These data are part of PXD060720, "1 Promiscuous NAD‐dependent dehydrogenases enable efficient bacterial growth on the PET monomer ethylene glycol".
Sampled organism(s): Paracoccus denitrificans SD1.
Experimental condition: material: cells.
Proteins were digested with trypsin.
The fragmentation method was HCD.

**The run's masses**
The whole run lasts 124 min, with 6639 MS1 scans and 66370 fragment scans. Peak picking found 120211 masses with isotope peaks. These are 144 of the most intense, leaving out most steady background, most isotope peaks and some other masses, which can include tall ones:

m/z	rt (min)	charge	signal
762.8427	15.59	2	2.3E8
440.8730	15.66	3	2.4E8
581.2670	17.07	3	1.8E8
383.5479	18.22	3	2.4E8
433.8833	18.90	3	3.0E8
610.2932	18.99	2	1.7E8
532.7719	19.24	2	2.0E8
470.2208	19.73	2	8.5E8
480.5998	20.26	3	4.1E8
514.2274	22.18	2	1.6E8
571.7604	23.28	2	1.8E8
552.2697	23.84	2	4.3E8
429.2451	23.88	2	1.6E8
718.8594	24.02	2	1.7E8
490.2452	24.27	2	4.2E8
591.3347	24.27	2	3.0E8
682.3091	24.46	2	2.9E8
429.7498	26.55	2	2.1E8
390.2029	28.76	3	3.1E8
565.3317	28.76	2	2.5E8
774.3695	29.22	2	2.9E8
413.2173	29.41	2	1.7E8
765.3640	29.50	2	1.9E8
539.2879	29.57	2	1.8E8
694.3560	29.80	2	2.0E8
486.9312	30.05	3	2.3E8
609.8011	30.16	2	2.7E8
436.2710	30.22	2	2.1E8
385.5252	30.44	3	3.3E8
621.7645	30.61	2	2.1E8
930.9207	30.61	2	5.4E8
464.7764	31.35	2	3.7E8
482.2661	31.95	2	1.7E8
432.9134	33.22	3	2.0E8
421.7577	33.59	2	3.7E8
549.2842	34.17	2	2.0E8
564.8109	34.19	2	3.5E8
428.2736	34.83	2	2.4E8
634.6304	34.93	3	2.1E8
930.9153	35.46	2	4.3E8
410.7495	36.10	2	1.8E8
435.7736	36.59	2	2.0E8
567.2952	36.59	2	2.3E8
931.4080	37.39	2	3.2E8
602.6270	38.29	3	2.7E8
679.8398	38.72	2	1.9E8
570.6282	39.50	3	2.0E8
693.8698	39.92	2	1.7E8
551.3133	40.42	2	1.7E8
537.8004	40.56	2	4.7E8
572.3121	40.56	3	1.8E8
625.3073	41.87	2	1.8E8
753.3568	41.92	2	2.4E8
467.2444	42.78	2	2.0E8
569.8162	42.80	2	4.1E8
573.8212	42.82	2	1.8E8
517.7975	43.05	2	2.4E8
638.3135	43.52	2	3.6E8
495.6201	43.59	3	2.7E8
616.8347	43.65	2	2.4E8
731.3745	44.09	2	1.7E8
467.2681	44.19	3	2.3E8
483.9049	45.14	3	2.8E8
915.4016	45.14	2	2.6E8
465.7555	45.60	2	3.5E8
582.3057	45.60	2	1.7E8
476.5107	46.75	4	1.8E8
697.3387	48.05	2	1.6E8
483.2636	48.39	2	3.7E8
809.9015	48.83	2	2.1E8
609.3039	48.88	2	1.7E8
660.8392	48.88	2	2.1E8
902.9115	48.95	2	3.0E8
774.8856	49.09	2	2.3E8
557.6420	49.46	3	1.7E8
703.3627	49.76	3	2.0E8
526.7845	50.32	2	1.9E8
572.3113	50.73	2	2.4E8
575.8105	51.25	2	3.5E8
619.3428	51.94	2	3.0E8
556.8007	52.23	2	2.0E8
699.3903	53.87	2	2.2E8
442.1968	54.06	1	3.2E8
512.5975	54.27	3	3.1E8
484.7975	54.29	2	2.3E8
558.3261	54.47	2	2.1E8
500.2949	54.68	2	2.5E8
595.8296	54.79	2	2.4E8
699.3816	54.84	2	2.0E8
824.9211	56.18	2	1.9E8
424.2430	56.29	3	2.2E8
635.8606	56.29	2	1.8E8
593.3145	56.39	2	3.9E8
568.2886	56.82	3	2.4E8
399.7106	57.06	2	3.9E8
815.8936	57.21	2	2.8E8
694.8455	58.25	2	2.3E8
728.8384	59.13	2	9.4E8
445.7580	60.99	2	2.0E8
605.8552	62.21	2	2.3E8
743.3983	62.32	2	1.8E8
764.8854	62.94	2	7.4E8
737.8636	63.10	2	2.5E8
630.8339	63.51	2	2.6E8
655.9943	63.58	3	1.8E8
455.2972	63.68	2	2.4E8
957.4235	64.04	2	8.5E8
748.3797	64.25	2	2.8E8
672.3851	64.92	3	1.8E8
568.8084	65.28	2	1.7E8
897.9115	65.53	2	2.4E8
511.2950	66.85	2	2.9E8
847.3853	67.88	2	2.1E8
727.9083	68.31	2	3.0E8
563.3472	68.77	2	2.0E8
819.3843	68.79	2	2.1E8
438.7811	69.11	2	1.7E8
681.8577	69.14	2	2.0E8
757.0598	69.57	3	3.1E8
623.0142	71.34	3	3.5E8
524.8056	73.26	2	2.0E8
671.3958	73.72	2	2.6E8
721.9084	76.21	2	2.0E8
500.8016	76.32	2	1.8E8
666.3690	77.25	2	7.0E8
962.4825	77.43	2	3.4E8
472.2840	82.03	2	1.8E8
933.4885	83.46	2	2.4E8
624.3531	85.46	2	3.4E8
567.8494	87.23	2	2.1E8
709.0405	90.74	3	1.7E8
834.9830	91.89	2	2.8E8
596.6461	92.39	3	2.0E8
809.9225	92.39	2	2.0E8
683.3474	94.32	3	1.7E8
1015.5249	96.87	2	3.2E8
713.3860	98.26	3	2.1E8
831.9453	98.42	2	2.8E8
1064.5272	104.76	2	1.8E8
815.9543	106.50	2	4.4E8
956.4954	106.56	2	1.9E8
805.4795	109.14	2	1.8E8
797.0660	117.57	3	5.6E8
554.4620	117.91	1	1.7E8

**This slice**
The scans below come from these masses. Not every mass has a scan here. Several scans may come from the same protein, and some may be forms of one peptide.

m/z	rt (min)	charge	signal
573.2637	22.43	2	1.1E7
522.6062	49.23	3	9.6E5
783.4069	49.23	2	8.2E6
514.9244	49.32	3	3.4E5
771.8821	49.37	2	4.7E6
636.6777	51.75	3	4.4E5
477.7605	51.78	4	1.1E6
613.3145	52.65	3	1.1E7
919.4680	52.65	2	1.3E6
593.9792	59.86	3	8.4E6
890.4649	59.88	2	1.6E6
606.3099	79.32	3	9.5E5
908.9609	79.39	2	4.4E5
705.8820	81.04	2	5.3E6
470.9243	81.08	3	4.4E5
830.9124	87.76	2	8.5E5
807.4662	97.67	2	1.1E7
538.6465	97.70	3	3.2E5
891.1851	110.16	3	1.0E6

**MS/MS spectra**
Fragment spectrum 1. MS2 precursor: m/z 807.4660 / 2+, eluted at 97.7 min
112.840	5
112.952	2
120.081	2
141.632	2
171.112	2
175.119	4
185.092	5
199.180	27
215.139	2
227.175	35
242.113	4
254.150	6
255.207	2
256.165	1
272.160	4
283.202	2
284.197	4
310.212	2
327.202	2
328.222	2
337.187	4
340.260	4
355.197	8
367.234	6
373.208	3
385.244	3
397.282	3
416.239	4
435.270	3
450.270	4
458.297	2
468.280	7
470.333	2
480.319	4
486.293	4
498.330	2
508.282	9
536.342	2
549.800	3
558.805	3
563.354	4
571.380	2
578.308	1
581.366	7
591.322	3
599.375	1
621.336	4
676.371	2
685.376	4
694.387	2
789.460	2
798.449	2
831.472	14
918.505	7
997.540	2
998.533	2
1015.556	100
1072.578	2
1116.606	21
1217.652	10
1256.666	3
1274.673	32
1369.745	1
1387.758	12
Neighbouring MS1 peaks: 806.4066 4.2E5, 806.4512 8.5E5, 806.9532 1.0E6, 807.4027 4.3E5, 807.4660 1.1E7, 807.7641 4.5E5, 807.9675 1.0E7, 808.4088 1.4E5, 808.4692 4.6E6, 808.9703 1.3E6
Proposed sequence: LLLGTTPSPLGEFIR
How sure: very strong, 99%
Source protein: UBA/THIF-type NAD/FAD binding protein (Pden_0037, A1AY10)
Ion assignments:
  1015.56 y(9)
  227.18 b(2)
  1274.67 y(12)
  199.18 a(2)
  1116.61 y(10)
  831.47 y(7)
  1387.76 y(13)
  1217.65 y(11)
  508.28 y(9)++
  355.20 internal-SPLG
  581.37 b(6)-H2O
  918.51 y(8)
  254.15 internal-LGT-H2O
  185.09 internal-PS
  175.12 y(1)
  685.38 y(13)-H2O++
  284.20 internal-LLG
  272.16 internal-LGT
  621.34 y(5)
  340.26 b(3)
  480.32 b(5)-H2O
  416.24 y(7)++
  385.24 internal-LLGT
  558.81 y(10)++
  435.27 y(3)
  1256.67 y(12)-H2O
  397.28 b(4)
  373.21 internal-LGTT
  549.80 y(10)-H2O++
  470.33 a(5)
  694.39 y(13)++
  998.53 y(9)-NH3
  571.38 a(6)
  171.11 internal-LG
  120.08 imm(F)
  498.33 b(5)
  997.54 y(9)-H2O
  599.38 b(6)
  1369.75 y(13)-H2O

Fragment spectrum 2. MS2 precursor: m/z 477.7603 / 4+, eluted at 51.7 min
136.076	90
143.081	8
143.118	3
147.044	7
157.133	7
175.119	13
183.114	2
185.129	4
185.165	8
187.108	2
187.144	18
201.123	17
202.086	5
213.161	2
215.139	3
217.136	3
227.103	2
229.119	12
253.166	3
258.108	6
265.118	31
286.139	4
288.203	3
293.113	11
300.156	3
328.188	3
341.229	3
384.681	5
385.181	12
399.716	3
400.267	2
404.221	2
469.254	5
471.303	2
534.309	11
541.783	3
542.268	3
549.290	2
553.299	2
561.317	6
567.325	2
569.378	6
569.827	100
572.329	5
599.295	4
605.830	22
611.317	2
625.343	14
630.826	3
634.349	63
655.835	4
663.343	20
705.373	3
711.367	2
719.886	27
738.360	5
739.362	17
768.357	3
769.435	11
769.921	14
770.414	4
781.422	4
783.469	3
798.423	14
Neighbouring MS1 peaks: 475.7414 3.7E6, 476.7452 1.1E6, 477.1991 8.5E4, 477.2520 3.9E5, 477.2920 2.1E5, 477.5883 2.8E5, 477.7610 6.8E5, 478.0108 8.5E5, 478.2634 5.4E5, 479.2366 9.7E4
Proposed sequence: AADLVIDLRPEDEAPRK
How sure: very strong, 99%
Source protein: UBA/THIF-type NAD/FAD binding protein (Pden_0037, A1AY10)
Ion assignments:
  719.89 y(12)++
  605.83 y(10)++
  663.34 y(11)++
  143.08 b(2)
  258.11 b(3)
  400.27 y(3)
  404.22 y(10)+++
  711.37 y(12)-NH3++
  549.29 y(9)++
  471.30 y(4)

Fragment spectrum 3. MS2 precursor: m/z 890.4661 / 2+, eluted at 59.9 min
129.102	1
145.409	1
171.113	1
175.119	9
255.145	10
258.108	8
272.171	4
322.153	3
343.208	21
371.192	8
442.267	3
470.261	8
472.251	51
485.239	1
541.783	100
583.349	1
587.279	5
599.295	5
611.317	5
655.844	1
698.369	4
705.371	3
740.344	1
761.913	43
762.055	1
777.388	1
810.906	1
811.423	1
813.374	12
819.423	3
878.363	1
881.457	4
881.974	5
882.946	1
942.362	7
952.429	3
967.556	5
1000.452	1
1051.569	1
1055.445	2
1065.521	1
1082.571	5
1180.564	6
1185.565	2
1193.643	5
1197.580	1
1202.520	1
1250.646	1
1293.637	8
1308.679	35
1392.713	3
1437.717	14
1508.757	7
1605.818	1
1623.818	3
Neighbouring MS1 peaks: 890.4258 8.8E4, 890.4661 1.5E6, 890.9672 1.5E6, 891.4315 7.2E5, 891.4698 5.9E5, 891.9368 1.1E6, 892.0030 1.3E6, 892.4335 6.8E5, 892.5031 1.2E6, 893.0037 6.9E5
Compared with scan 2, the neutral mass is about 128.09 Da lighter. Recurring here: that scan's b(3). Moved by the same mass, divided by the ion's charge: that scan's y(3) to 272.17 (y(2) here), y(4) to 343.21 (y(3) here), y(9)++ to 485.24 (y(8)++ here), y(10)++ to 541.78 (y(9)++ here), y(11)++ to 599.30 (y(10)++ here).
Proposed sequence: AADLVIDLRPEDEAPR
How sure: very strong, 99%
Source protein: UBA/THIF-type NAD/FAD binding protein (Pden_0037, A1AY10)
Ion assignments:
  541.78 y(9)++
  472.25 y(4)
  761.91 y(13)++
  1308.68 b(12)
  343.21 y(3)
  1437.72 b(13)
  813.37 y(7)
  255.15 y(2)-NH3
  175.12 y(1)
  1293.64 y(11)-NH3
  470.26 b(5)
  258.11 b(3)
  371.19 b(4)
  1508.76 b(14)
  1180.56 y(10)-NH3
  587.28 y(5)
  1193.64 b(11)
  967.56 b(9)
  599.30 y(10)++
  881.46 precursor-H2O++
  272.17 y(2)
  698.37 b(7)
  705.37 y(12)++
  1392.71 y(12)-NH3
  819.42 y(14)++
  442.27 a(5)
  1197.58 y(10)
  583.35 b(6)
  1065.52 y(9)-NH3
  655.84 y(11)++
  485.24 y(8)++
  1605.82 b(15)
  810.91 y(14)-NH3++

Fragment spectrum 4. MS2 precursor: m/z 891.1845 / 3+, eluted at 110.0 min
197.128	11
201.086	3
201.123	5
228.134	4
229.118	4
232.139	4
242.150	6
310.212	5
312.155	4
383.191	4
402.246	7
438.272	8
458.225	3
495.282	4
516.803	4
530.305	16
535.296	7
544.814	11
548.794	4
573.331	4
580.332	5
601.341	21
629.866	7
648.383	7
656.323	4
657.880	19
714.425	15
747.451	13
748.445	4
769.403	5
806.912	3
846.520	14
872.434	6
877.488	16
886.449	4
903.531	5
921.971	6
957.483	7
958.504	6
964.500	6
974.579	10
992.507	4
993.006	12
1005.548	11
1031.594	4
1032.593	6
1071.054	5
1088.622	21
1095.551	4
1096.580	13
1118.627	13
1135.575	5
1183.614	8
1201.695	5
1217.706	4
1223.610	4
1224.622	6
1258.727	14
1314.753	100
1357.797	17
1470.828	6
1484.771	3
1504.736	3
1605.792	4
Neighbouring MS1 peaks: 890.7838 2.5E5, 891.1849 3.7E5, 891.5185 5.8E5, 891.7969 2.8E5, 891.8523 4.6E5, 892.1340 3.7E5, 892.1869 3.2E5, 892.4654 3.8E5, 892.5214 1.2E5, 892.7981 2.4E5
Proposed sequence: IAAAHALVVGAGGLGVPVLQYLAGAGIGR
How sure: very strong, 99%
Source protein: UBA/THIF-type NAD/FAD binding protein (Pden_0037, A1AY10)
Ion assignments:
  1314.75 y(13)
  1088.62 b(13)
  601.34 y(7)
  657.88 y(13)++
  1357.80 b(16)
  877.49 y(9)
  530.31 y(6)
  714.43 y(8)
  846.52 b(9)
  1258.73 b(15)
  1118.63 y(11)
  747.45 b(8)
  197.13 internal-VP
  544.81 b(13)++
  1005.55 y(10)
  974.58 b(11)
  438.27 internal-PVLQ
  402.25 y(4)
  629.87 b(15)++
  648.38 b(7)
  535.30 b(6)
  1201.70 b(14)
  310.21 internal-PVL
  232.14 y(2)
  1217.71 y(12)
  1031.59 b(12)
  228.13 internal-VGA
Likely co-fragmented peptide: LGAEADVIVSITSSFSPLLM(ox)NEHVK, 3+, precursor 891.80. Ions: b(3) 242.15, b(7) 656.32, b(8) 769.40, y(7) 886.45, y(9) 1096.58, y(10) 1183.61, y(13) 1504.74, y(14) 1605.79

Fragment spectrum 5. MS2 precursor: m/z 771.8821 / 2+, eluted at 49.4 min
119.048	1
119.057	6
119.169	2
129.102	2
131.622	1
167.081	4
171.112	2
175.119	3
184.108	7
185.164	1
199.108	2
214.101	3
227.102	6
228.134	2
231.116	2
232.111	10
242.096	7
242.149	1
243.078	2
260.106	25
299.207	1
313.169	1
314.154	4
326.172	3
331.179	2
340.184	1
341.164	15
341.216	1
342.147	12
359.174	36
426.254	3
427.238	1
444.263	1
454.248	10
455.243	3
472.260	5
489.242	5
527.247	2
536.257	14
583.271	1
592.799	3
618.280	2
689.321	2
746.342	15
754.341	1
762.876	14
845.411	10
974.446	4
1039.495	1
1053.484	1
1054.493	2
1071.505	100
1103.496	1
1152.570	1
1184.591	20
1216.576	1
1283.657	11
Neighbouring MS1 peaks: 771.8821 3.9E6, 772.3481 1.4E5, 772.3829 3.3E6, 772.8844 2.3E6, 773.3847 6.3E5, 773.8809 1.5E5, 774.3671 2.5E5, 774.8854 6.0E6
Proposed sequence: QMVLPEVGAEGQER
How sure: very strong, 99%
Source protein: UBA/THIF-type NAD/FAD binding protein (Pden_0037, A1AY10)
Ion assignments:
  1071.51 y(10)
  359.17 b(3)
  260.11 b(2)
  1184.59 y(11)
  341.16 b(3)-H2O
  746.34 y(7)
  536.26 y(10)++
  762.88 precursor-H2O++
  342.15 b(3)-NH3
  1283.66 y(12)
  845.41 y(8)
  454.25 b(4)-H2O
  232.11 a(2)
  242.10 b(2)-H2O
  227.10 internal-PE
  489.24 y(4)
  472.26 b(4)
  974.45 y(9)
  175.12 y(1)
  326.17 internal-PEV
  592.80 y(11)++
  228.13 internal-VGA
  689.32 y(6)
  331.18 a(3)
  618.28 y(5)
  199.11 internal-PE-CO
  243.08 b(2)-NH3
  231.12 internal-MV
  527.25 y(10)-H2O++
  444.26 a(4)
  583.27 internal-PEVGAE
  340.18 internal-LPE

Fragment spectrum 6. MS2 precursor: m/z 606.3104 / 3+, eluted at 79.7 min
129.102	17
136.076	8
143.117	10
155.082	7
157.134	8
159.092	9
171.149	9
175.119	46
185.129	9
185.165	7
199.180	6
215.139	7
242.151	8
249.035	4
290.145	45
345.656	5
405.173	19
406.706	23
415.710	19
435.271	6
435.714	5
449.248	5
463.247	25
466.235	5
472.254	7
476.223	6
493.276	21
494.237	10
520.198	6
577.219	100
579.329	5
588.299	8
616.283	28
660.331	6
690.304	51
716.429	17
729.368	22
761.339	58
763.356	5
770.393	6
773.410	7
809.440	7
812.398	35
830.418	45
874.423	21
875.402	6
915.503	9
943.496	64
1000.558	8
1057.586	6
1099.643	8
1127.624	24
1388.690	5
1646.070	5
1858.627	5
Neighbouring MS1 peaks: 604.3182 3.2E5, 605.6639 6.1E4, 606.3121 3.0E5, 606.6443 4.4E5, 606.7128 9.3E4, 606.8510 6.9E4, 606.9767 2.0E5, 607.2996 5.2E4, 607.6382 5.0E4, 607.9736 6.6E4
Proposed sequence: RWSGEITLLALGDDDR
How sure: very strong, 99%
Source protein: UBA/THIF-type NAD/FAD binding protein (Pden_0037, A1AY10)
Ion assignments:
  577.22 y(5)
  943.50 b(8)
  761.34 y(7)
  690.30 y(6)
  175.12 y(1)
  830.42 b(7)
  290.15 y(2)
  812.40 b(7)-H2O
  616.28 b(5)
  463.25 b(8)-H2O++
  1127.62 b(10)
  406.71 b(7)-H2O++
  729.37 b(6)
  874.42 y(8)
  405.17 y(3)
  415.71 b(7)++
  159.09 imm(W)
  915.50 a(8)
  185.13 internal-LA
  157.13 internal-LA-CO
  242.15 internal-ALG
  472.25 b(8)++
  215.14 internal-IT
  520.20 y(4)
  345.66 y(6)++

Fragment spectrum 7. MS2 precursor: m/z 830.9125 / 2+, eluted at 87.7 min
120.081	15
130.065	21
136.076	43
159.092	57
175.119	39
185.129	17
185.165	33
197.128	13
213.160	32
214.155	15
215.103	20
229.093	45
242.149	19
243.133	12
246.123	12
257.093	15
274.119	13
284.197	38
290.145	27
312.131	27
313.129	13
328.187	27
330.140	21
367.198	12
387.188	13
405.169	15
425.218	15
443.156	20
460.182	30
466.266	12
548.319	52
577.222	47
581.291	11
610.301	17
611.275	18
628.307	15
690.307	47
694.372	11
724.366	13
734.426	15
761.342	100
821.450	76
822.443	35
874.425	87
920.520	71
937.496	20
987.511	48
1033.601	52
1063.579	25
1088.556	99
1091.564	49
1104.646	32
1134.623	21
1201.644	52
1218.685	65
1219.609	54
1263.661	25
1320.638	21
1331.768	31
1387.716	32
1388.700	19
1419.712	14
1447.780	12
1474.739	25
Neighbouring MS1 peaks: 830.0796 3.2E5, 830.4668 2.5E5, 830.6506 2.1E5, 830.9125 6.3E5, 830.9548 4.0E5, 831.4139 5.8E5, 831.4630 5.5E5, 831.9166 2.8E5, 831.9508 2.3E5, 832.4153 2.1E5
Compared with scan 6, the neutral mass is about 156.10 Da lighter. The peaks in common include that scan's y(1), y(2), y(3), y(5), y(6), y(7) and y(8). Shifted by that mass: that scan's b(5) to 460.18 (b(4) here).
Proposed sequence: WSGEITLLALGDDDR
How sure: very strong, 99%
Source protein: UBA/THIF-type NAD/FAD binding protein (Pden_0037, A1AY10)
Ion assignments:
  761.34 y(7)
  1088.56 y(10)
  874.43 y(8)
  159.09 imm(W)
  1201.64 y(11)
  987.51 y(9)
  577.22 y(5)
  690.31 y(6)
  175.12 y(1)
  1387.72 y(13)
  460.18 b(4)
  290.15 y(2)
  1474.74 y(14)
  242.15 internal-ALG
  405.17 y(3)
  274.12 b(2)
  313.13 b(3)-H2O
  387.19 internal-SGEI
  246.12 a(2)
Likely co-fragmented peptide: NNTLNALVSSVPYIR, 2+, precursor 830.96. Ions: b(2) 229.09, b(3) 330.14, y(4) 548.32, b(6) 628.31, y(7) 821.45, y(8) 920.52, y(9) 1033.60, y(10) 1104.65, y(11) 1218.69, y(12) 1331.77

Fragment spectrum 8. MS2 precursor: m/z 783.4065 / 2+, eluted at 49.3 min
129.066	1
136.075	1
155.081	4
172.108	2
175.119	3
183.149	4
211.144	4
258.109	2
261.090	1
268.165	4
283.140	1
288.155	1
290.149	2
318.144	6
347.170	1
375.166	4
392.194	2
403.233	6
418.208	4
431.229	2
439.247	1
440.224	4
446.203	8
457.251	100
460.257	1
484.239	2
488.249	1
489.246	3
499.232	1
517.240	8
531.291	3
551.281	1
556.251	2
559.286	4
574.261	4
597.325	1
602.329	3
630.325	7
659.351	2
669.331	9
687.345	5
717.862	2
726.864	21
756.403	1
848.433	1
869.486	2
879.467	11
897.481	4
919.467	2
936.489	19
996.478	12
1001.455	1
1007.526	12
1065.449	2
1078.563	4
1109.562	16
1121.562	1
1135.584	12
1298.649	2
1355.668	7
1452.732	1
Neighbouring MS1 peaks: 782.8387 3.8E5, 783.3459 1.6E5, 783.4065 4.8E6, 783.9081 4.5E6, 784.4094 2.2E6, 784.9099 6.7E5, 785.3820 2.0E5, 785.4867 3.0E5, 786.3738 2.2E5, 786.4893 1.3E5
Proposed sequence: IPGYGAAGPLPDPGQR
How sure: very strong, 99%
Source protein: UBA/THIF-type NAD/FAD binding protein (Pden_0037, A1AY10)
Ion assignments:
  457.25 y(4)
  726.86 y(15)++
  936.49 y(9)
  1109.56 b(12)
  1007.53 y(10)
  1135.58 y(12)
  879.47 y(8)
  669.33 y(6)
  517.24 internal-PGYGAA
  446.20 internal-PGYGA
  1355.67 y(14)
  630.33 b(7)
  403.23 a(4)
  318.14 internal-PGY
  687.35 b(8)
  183.15 a(2)
  897.48 b(10)
  268.17 b(3)
  211.14 b(2)
  375.17 internal-PGYG
  155.08 internal-PG
  559.29 b(6)
  1078.56 y(11)
  440.22 y(4)-NH3
  531.29 a(6)
  602.33 a(7)
  175.12 y(1)
  431.23 b(4)
  869.49 a(10)
  1298.65 y(13)
  659.35 a(8)
  919.47 y(9)-NH3
  717.86 y(15)-H2O++
  460.26 a(5)
  488.25 b(5)
  129.07 internal-GA
  136.08 imm(Y)
  1452.73 y(15)
  283.14 internal-PGQ

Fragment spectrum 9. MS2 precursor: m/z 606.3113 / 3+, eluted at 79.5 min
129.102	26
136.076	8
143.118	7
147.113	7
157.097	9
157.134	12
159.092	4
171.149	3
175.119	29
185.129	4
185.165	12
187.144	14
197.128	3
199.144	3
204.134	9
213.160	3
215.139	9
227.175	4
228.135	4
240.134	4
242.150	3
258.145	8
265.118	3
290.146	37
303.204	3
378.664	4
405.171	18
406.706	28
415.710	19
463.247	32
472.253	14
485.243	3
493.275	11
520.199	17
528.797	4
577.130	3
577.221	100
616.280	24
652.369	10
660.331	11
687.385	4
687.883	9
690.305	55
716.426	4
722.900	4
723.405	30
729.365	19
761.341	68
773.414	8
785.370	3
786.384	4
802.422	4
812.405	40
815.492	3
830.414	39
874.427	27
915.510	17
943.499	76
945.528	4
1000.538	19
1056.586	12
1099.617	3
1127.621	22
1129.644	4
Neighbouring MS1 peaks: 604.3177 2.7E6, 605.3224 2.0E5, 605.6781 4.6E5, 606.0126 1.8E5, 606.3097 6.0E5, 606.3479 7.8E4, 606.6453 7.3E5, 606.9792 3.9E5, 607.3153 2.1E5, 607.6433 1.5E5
The same precursor as scan 6 and at about the same time. Recurring here: that scan's y(1), y(2), y(3), y(4), y(5), y(6), y(7) and y(8).
Proposed sequence: RWSGEITLLALGDDDR
How sure: very strong, 99%
Source protein: UBA/THIF-type NAD/FAD binding protein (Pden_0037, A1AY10)
Ion assignments:
  577.22 y(5)
  943.50 b(8)
  761.34 y(7)
  690.31 y(6)
  812.41 b(7)-H2O
  830.41 b(7)
  290.15 y(2)
  463.25 b(8)-H2O++
  175.12 y(1)
  406.71 b(7)-H2O++
  874.43 y(8)
  616.28 b(5)
  1127.62 b(10)
  415.71 b(7)++
  729.37 b(6)
  405.17 y(3)
  520.20 y(4)
  915.51 a(8)
  187.14 internal-IT-CO
  472.25 b(8)++
  157.13 internal-LA-CO
  1056.59 b(9)
  215.14 internal-IT
  528.80 b(9)++
  185.13 internal-LA
  227.18 internal-LL
  802.42 a(7)
  159.09 imm(W)
  197.13 internal-IT-H2O
  242.15 internal-ALG

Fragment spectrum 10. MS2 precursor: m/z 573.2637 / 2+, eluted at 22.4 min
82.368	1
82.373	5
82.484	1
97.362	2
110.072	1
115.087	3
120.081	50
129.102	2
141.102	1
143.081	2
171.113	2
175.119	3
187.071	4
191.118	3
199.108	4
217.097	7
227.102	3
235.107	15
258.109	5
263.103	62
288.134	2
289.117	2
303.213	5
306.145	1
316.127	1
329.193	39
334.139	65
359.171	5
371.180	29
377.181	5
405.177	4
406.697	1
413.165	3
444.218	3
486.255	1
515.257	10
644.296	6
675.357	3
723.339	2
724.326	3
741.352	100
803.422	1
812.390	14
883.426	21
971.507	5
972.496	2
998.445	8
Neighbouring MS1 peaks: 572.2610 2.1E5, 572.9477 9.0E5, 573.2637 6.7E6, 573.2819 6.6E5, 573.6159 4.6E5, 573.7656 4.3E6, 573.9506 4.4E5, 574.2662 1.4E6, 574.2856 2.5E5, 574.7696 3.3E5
Proposed sequence: FDAAPEADGPR
How sure: very strong, 99%
Source protein: UBA/THIF-type NAD/FAD binding protein (Pden_0037, A1AY10)
Ion assignments:
  741.35 y(7)
  334.14 b(3)
  263.10 b(2)
  120.08 imm(F)
  329.19 y(3)
  371.18 y(7)++
  883.43 y(9)
  235.11 a(2)
  812.39 y(8)
  515.26 y(5)
  998.45 y(10)
  644.30 y(6)
  258.11 internal-DAA
  377.18 a(4)
  405.18 b(4)
  199.11 internal-PE-CO
  187.07 internal-DA
  724.33 y(7)-NH3
  175.12 y(1)
  227.10 internal-PE
  413.17 internal-PEAD
  444.22 y(4)
  115.09 internal-AA-CO
  143.08 internal-AA
  723.34 y(7)-H2O
  306.15 a(3)
  406.70 y(8)++
  316.13 b(3)-H2O

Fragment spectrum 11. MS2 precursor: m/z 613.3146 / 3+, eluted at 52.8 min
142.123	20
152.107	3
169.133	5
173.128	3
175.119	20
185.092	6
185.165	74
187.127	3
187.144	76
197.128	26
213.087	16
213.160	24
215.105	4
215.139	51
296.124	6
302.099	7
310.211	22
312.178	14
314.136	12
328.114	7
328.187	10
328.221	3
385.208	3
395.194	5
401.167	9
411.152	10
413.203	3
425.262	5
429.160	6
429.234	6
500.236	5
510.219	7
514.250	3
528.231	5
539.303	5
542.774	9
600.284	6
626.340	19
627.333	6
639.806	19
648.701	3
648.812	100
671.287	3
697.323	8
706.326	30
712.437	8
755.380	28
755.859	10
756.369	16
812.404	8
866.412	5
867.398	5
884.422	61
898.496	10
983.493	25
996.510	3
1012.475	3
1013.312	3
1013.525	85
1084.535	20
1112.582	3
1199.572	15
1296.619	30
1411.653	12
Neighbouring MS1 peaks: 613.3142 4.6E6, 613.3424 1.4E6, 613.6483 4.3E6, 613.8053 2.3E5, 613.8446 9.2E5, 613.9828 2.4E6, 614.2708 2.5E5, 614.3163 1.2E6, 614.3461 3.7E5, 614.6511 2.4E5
Proposed sequence: ITLVDPDTVEESNLHR
How sure: very strong, 99%
Source protein: UBA/THIF-type NAD/FAD binding protein (Pden_0037, A1AY10)
Ion assignments:
  648.81 y(11)++
  187.14 a(2)
  185.17 internal-LV-CO
  884.42 y(7)
  215.14 b(2)
  1296.62 y(11)
  706.33 y(12)++
  755.38 y(6)
  197.13 b(2)-H2O
  983.49 y(8)
  213.16 internal-LV
  310.21 b(3)-H2O
  175.12 y(1)
  1084.54 y(9)
  626.34 y(5)
  639.81 y(11)-H2O++
  213.09 internal-DP
  1199.57 y(10)
  312.18 y(2)
  1411.65 y(12)
  314.14 internal-PDT
  755.86 y(13)++
  328.19 internal-LVD
  542.77 y(9)++
  812.40 y(14)++
  697.32 y(12)-H2O++
  328.11 internal-DPD
  429.16 internal-DPDT
  185.09 internal-DP-CO
  296.12 internal-PDT-H2O
  600.28 y(10)++
  429.23 internal-TLVD
  866.41 y(7)-H2O
  539.30 y(4)
  867.40 y(7)-NH3
  425.26 y(3)
  328.22 b(3)
  413.20 internal-PDTV
  671.29 internal-PDTVEE

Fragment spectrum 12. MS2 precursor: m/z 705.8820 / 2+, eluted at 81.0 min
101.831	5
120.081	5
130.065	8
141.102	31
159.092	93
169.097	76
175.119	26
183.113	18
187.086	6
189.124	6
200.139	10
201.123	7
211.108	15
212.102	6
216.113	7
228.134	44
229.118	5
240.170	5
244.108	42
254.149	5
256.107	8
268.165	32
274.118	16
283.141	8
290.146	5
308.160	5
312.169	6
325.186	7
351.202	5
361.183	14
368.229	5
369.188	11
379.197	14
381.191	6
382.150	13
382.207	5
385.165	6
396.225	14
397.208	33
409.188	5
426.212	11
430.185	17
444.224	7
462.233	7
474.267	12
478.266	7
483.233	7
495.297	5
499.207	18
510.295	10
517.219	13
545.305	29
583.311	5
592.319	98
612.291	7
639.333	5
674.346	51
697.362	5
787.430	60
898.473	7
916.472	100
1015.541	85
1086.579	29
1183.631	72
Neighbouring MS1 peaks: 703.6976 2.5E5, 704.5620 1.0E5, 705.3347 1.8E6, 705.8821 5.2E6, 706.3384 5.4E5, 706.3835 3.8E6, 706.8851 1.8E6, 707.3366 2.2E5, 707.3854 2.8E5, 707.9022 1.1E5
Proposed sequence: LNPAVEIEALADR
How sure: very strong, 99%
Source protein: UBA/THIF-type NAD/FAD binding protein (Pden_0037, A1AY10)
Ion assignments:
  916.47 y(8)
  592.32 y(11)++
  1015.54 y(9)
  169.10 internal-PA
  1183.63 y(11)
  787.43 y(7)
  674.35 y(6)
  228.13 b(2)
  397.21 internal-PAVE
  268.17 internal-PAV
  141.10 internal-PA-CO
  1086.58 y(10)
  545.31 y(5)
  175.12 y(1)
  211.11 b(2)-NH3
  361.18 y(3)
  396.23 b(4)
  379.20 b(4)-NH3
  474.27 y(4)
  200.14 a(2)
  510.30 internal-PAVEI
  283.14 internal-NPA
  325.19 b(3)
  478.27 b(5)-NH3
  201.12 internal-VE-CO
  212.10 internal-NP
  639.33 internal-PAVEIE
  382.21 internal-NPAV
  229.12 internal-VE
  368.23 a(4)
  583.31 y(11)-H2O++
  308.16 b(3)-NH3
  495.30 b(5)
  290.15 y(2)

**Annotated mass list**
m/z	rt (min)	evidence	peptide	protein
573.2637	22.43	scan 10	FDAAPEADGPR	UBA/THIF-type NAD/FAD binding protein (A1AY10)
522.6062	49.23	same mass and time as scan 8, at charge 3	IPGYGAAGPLPDPGQR	UBA/THIF-type NAD/FAD binding protein (A1AY10)
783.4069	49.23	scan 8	IPGYGAAGPLPDPGQR	UBA/THIF-type NAD/FAD binding protein (A1AY10)
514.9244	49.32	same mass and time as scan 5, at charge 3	QMVLPEVGAEGQER	UBA/THIF-type NAD/FAD binding protein (A1AY10)
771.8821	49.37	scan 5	QMVLPEVGAEGQER	UBA/THIF-type NAD/FAD binding protein (A1AY10)
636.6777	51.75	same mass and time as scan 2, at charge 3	AADLVIDLRPEDEAPRK	UBA/THIF-type NAD/FAD binding protein (A1AY10)
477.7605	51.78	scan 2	AADLVIDLRPEDEAPRK	UBA/THIF-type NAD/FAD binding protein (A1AY10)
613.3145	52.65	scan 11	ITLVDPDTVEESNLHR	UBA/THIF-type NAD/FAD binding protein (A1AY10)
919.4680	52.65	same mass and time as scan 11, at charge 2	ITLVDPDTVEESNLHR	UBA/THIF-type NAD/FAD binding protein (A1AY10)
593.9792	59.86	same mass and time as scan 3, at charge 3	AADLVIDLRPEDEAPR	UBA/THIF-type NAD/FAD binding protein (A1AY10)
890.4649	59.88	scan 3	AADLVIDLRPEDEAPR	UBA/THIF-type NAD/FAD binding protein (A1AY10)
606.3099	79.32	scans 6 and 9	RWSGEITLLALGDDDR	UBA/THIF-type NAD/FAD binding protein (A1AY10)
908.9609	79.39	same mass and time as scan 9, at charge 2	RWSGEITLLALGDDDR	UBA/THIF-type NAD/FAD binding protein (A1AY10)
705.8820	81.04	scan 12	LNPAVEIEALADR	UBA/THIF-type NAD/FAD binding protein (A1AY10)
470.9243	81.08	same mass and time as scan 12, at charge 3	LNPAVEIEALADR	UBA/THIF-type NAD/FAD binding protein (A1AY10)
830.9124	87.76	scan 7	WSGEITLLALGDDDR	UBA/THIF-type NAD/FAD binding protein (A1AY10)
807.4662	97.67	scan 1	LLLGTTPSPLGEFIR	UBA/THIF-type NAD/FAD binding protein (A1AY10)
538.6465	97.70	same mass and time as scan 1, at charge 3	LLLGTTPSPLGEFIR	UBA/THIF-type NAD/FAD binding protein (A1AY10)
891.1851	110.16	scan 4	IAAAHALVVGAGGLGVPVLQYLAGAGIGR	UBA/THIF-type NAD/FAD binding protein (A1AY10)

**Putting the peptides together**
- Scans 1, 2, 3, 4, 5, 6, 7, 8, 9, 10, 11 and 12: 11 peptides of UBA/THIF-type NAD/FAD binding protein (Pden_0037, A1AY10). These scans cover residues 7-65, 89-101, 201-215, 226-236, 245-261, 269-284 and 305-320 of its 320 residues.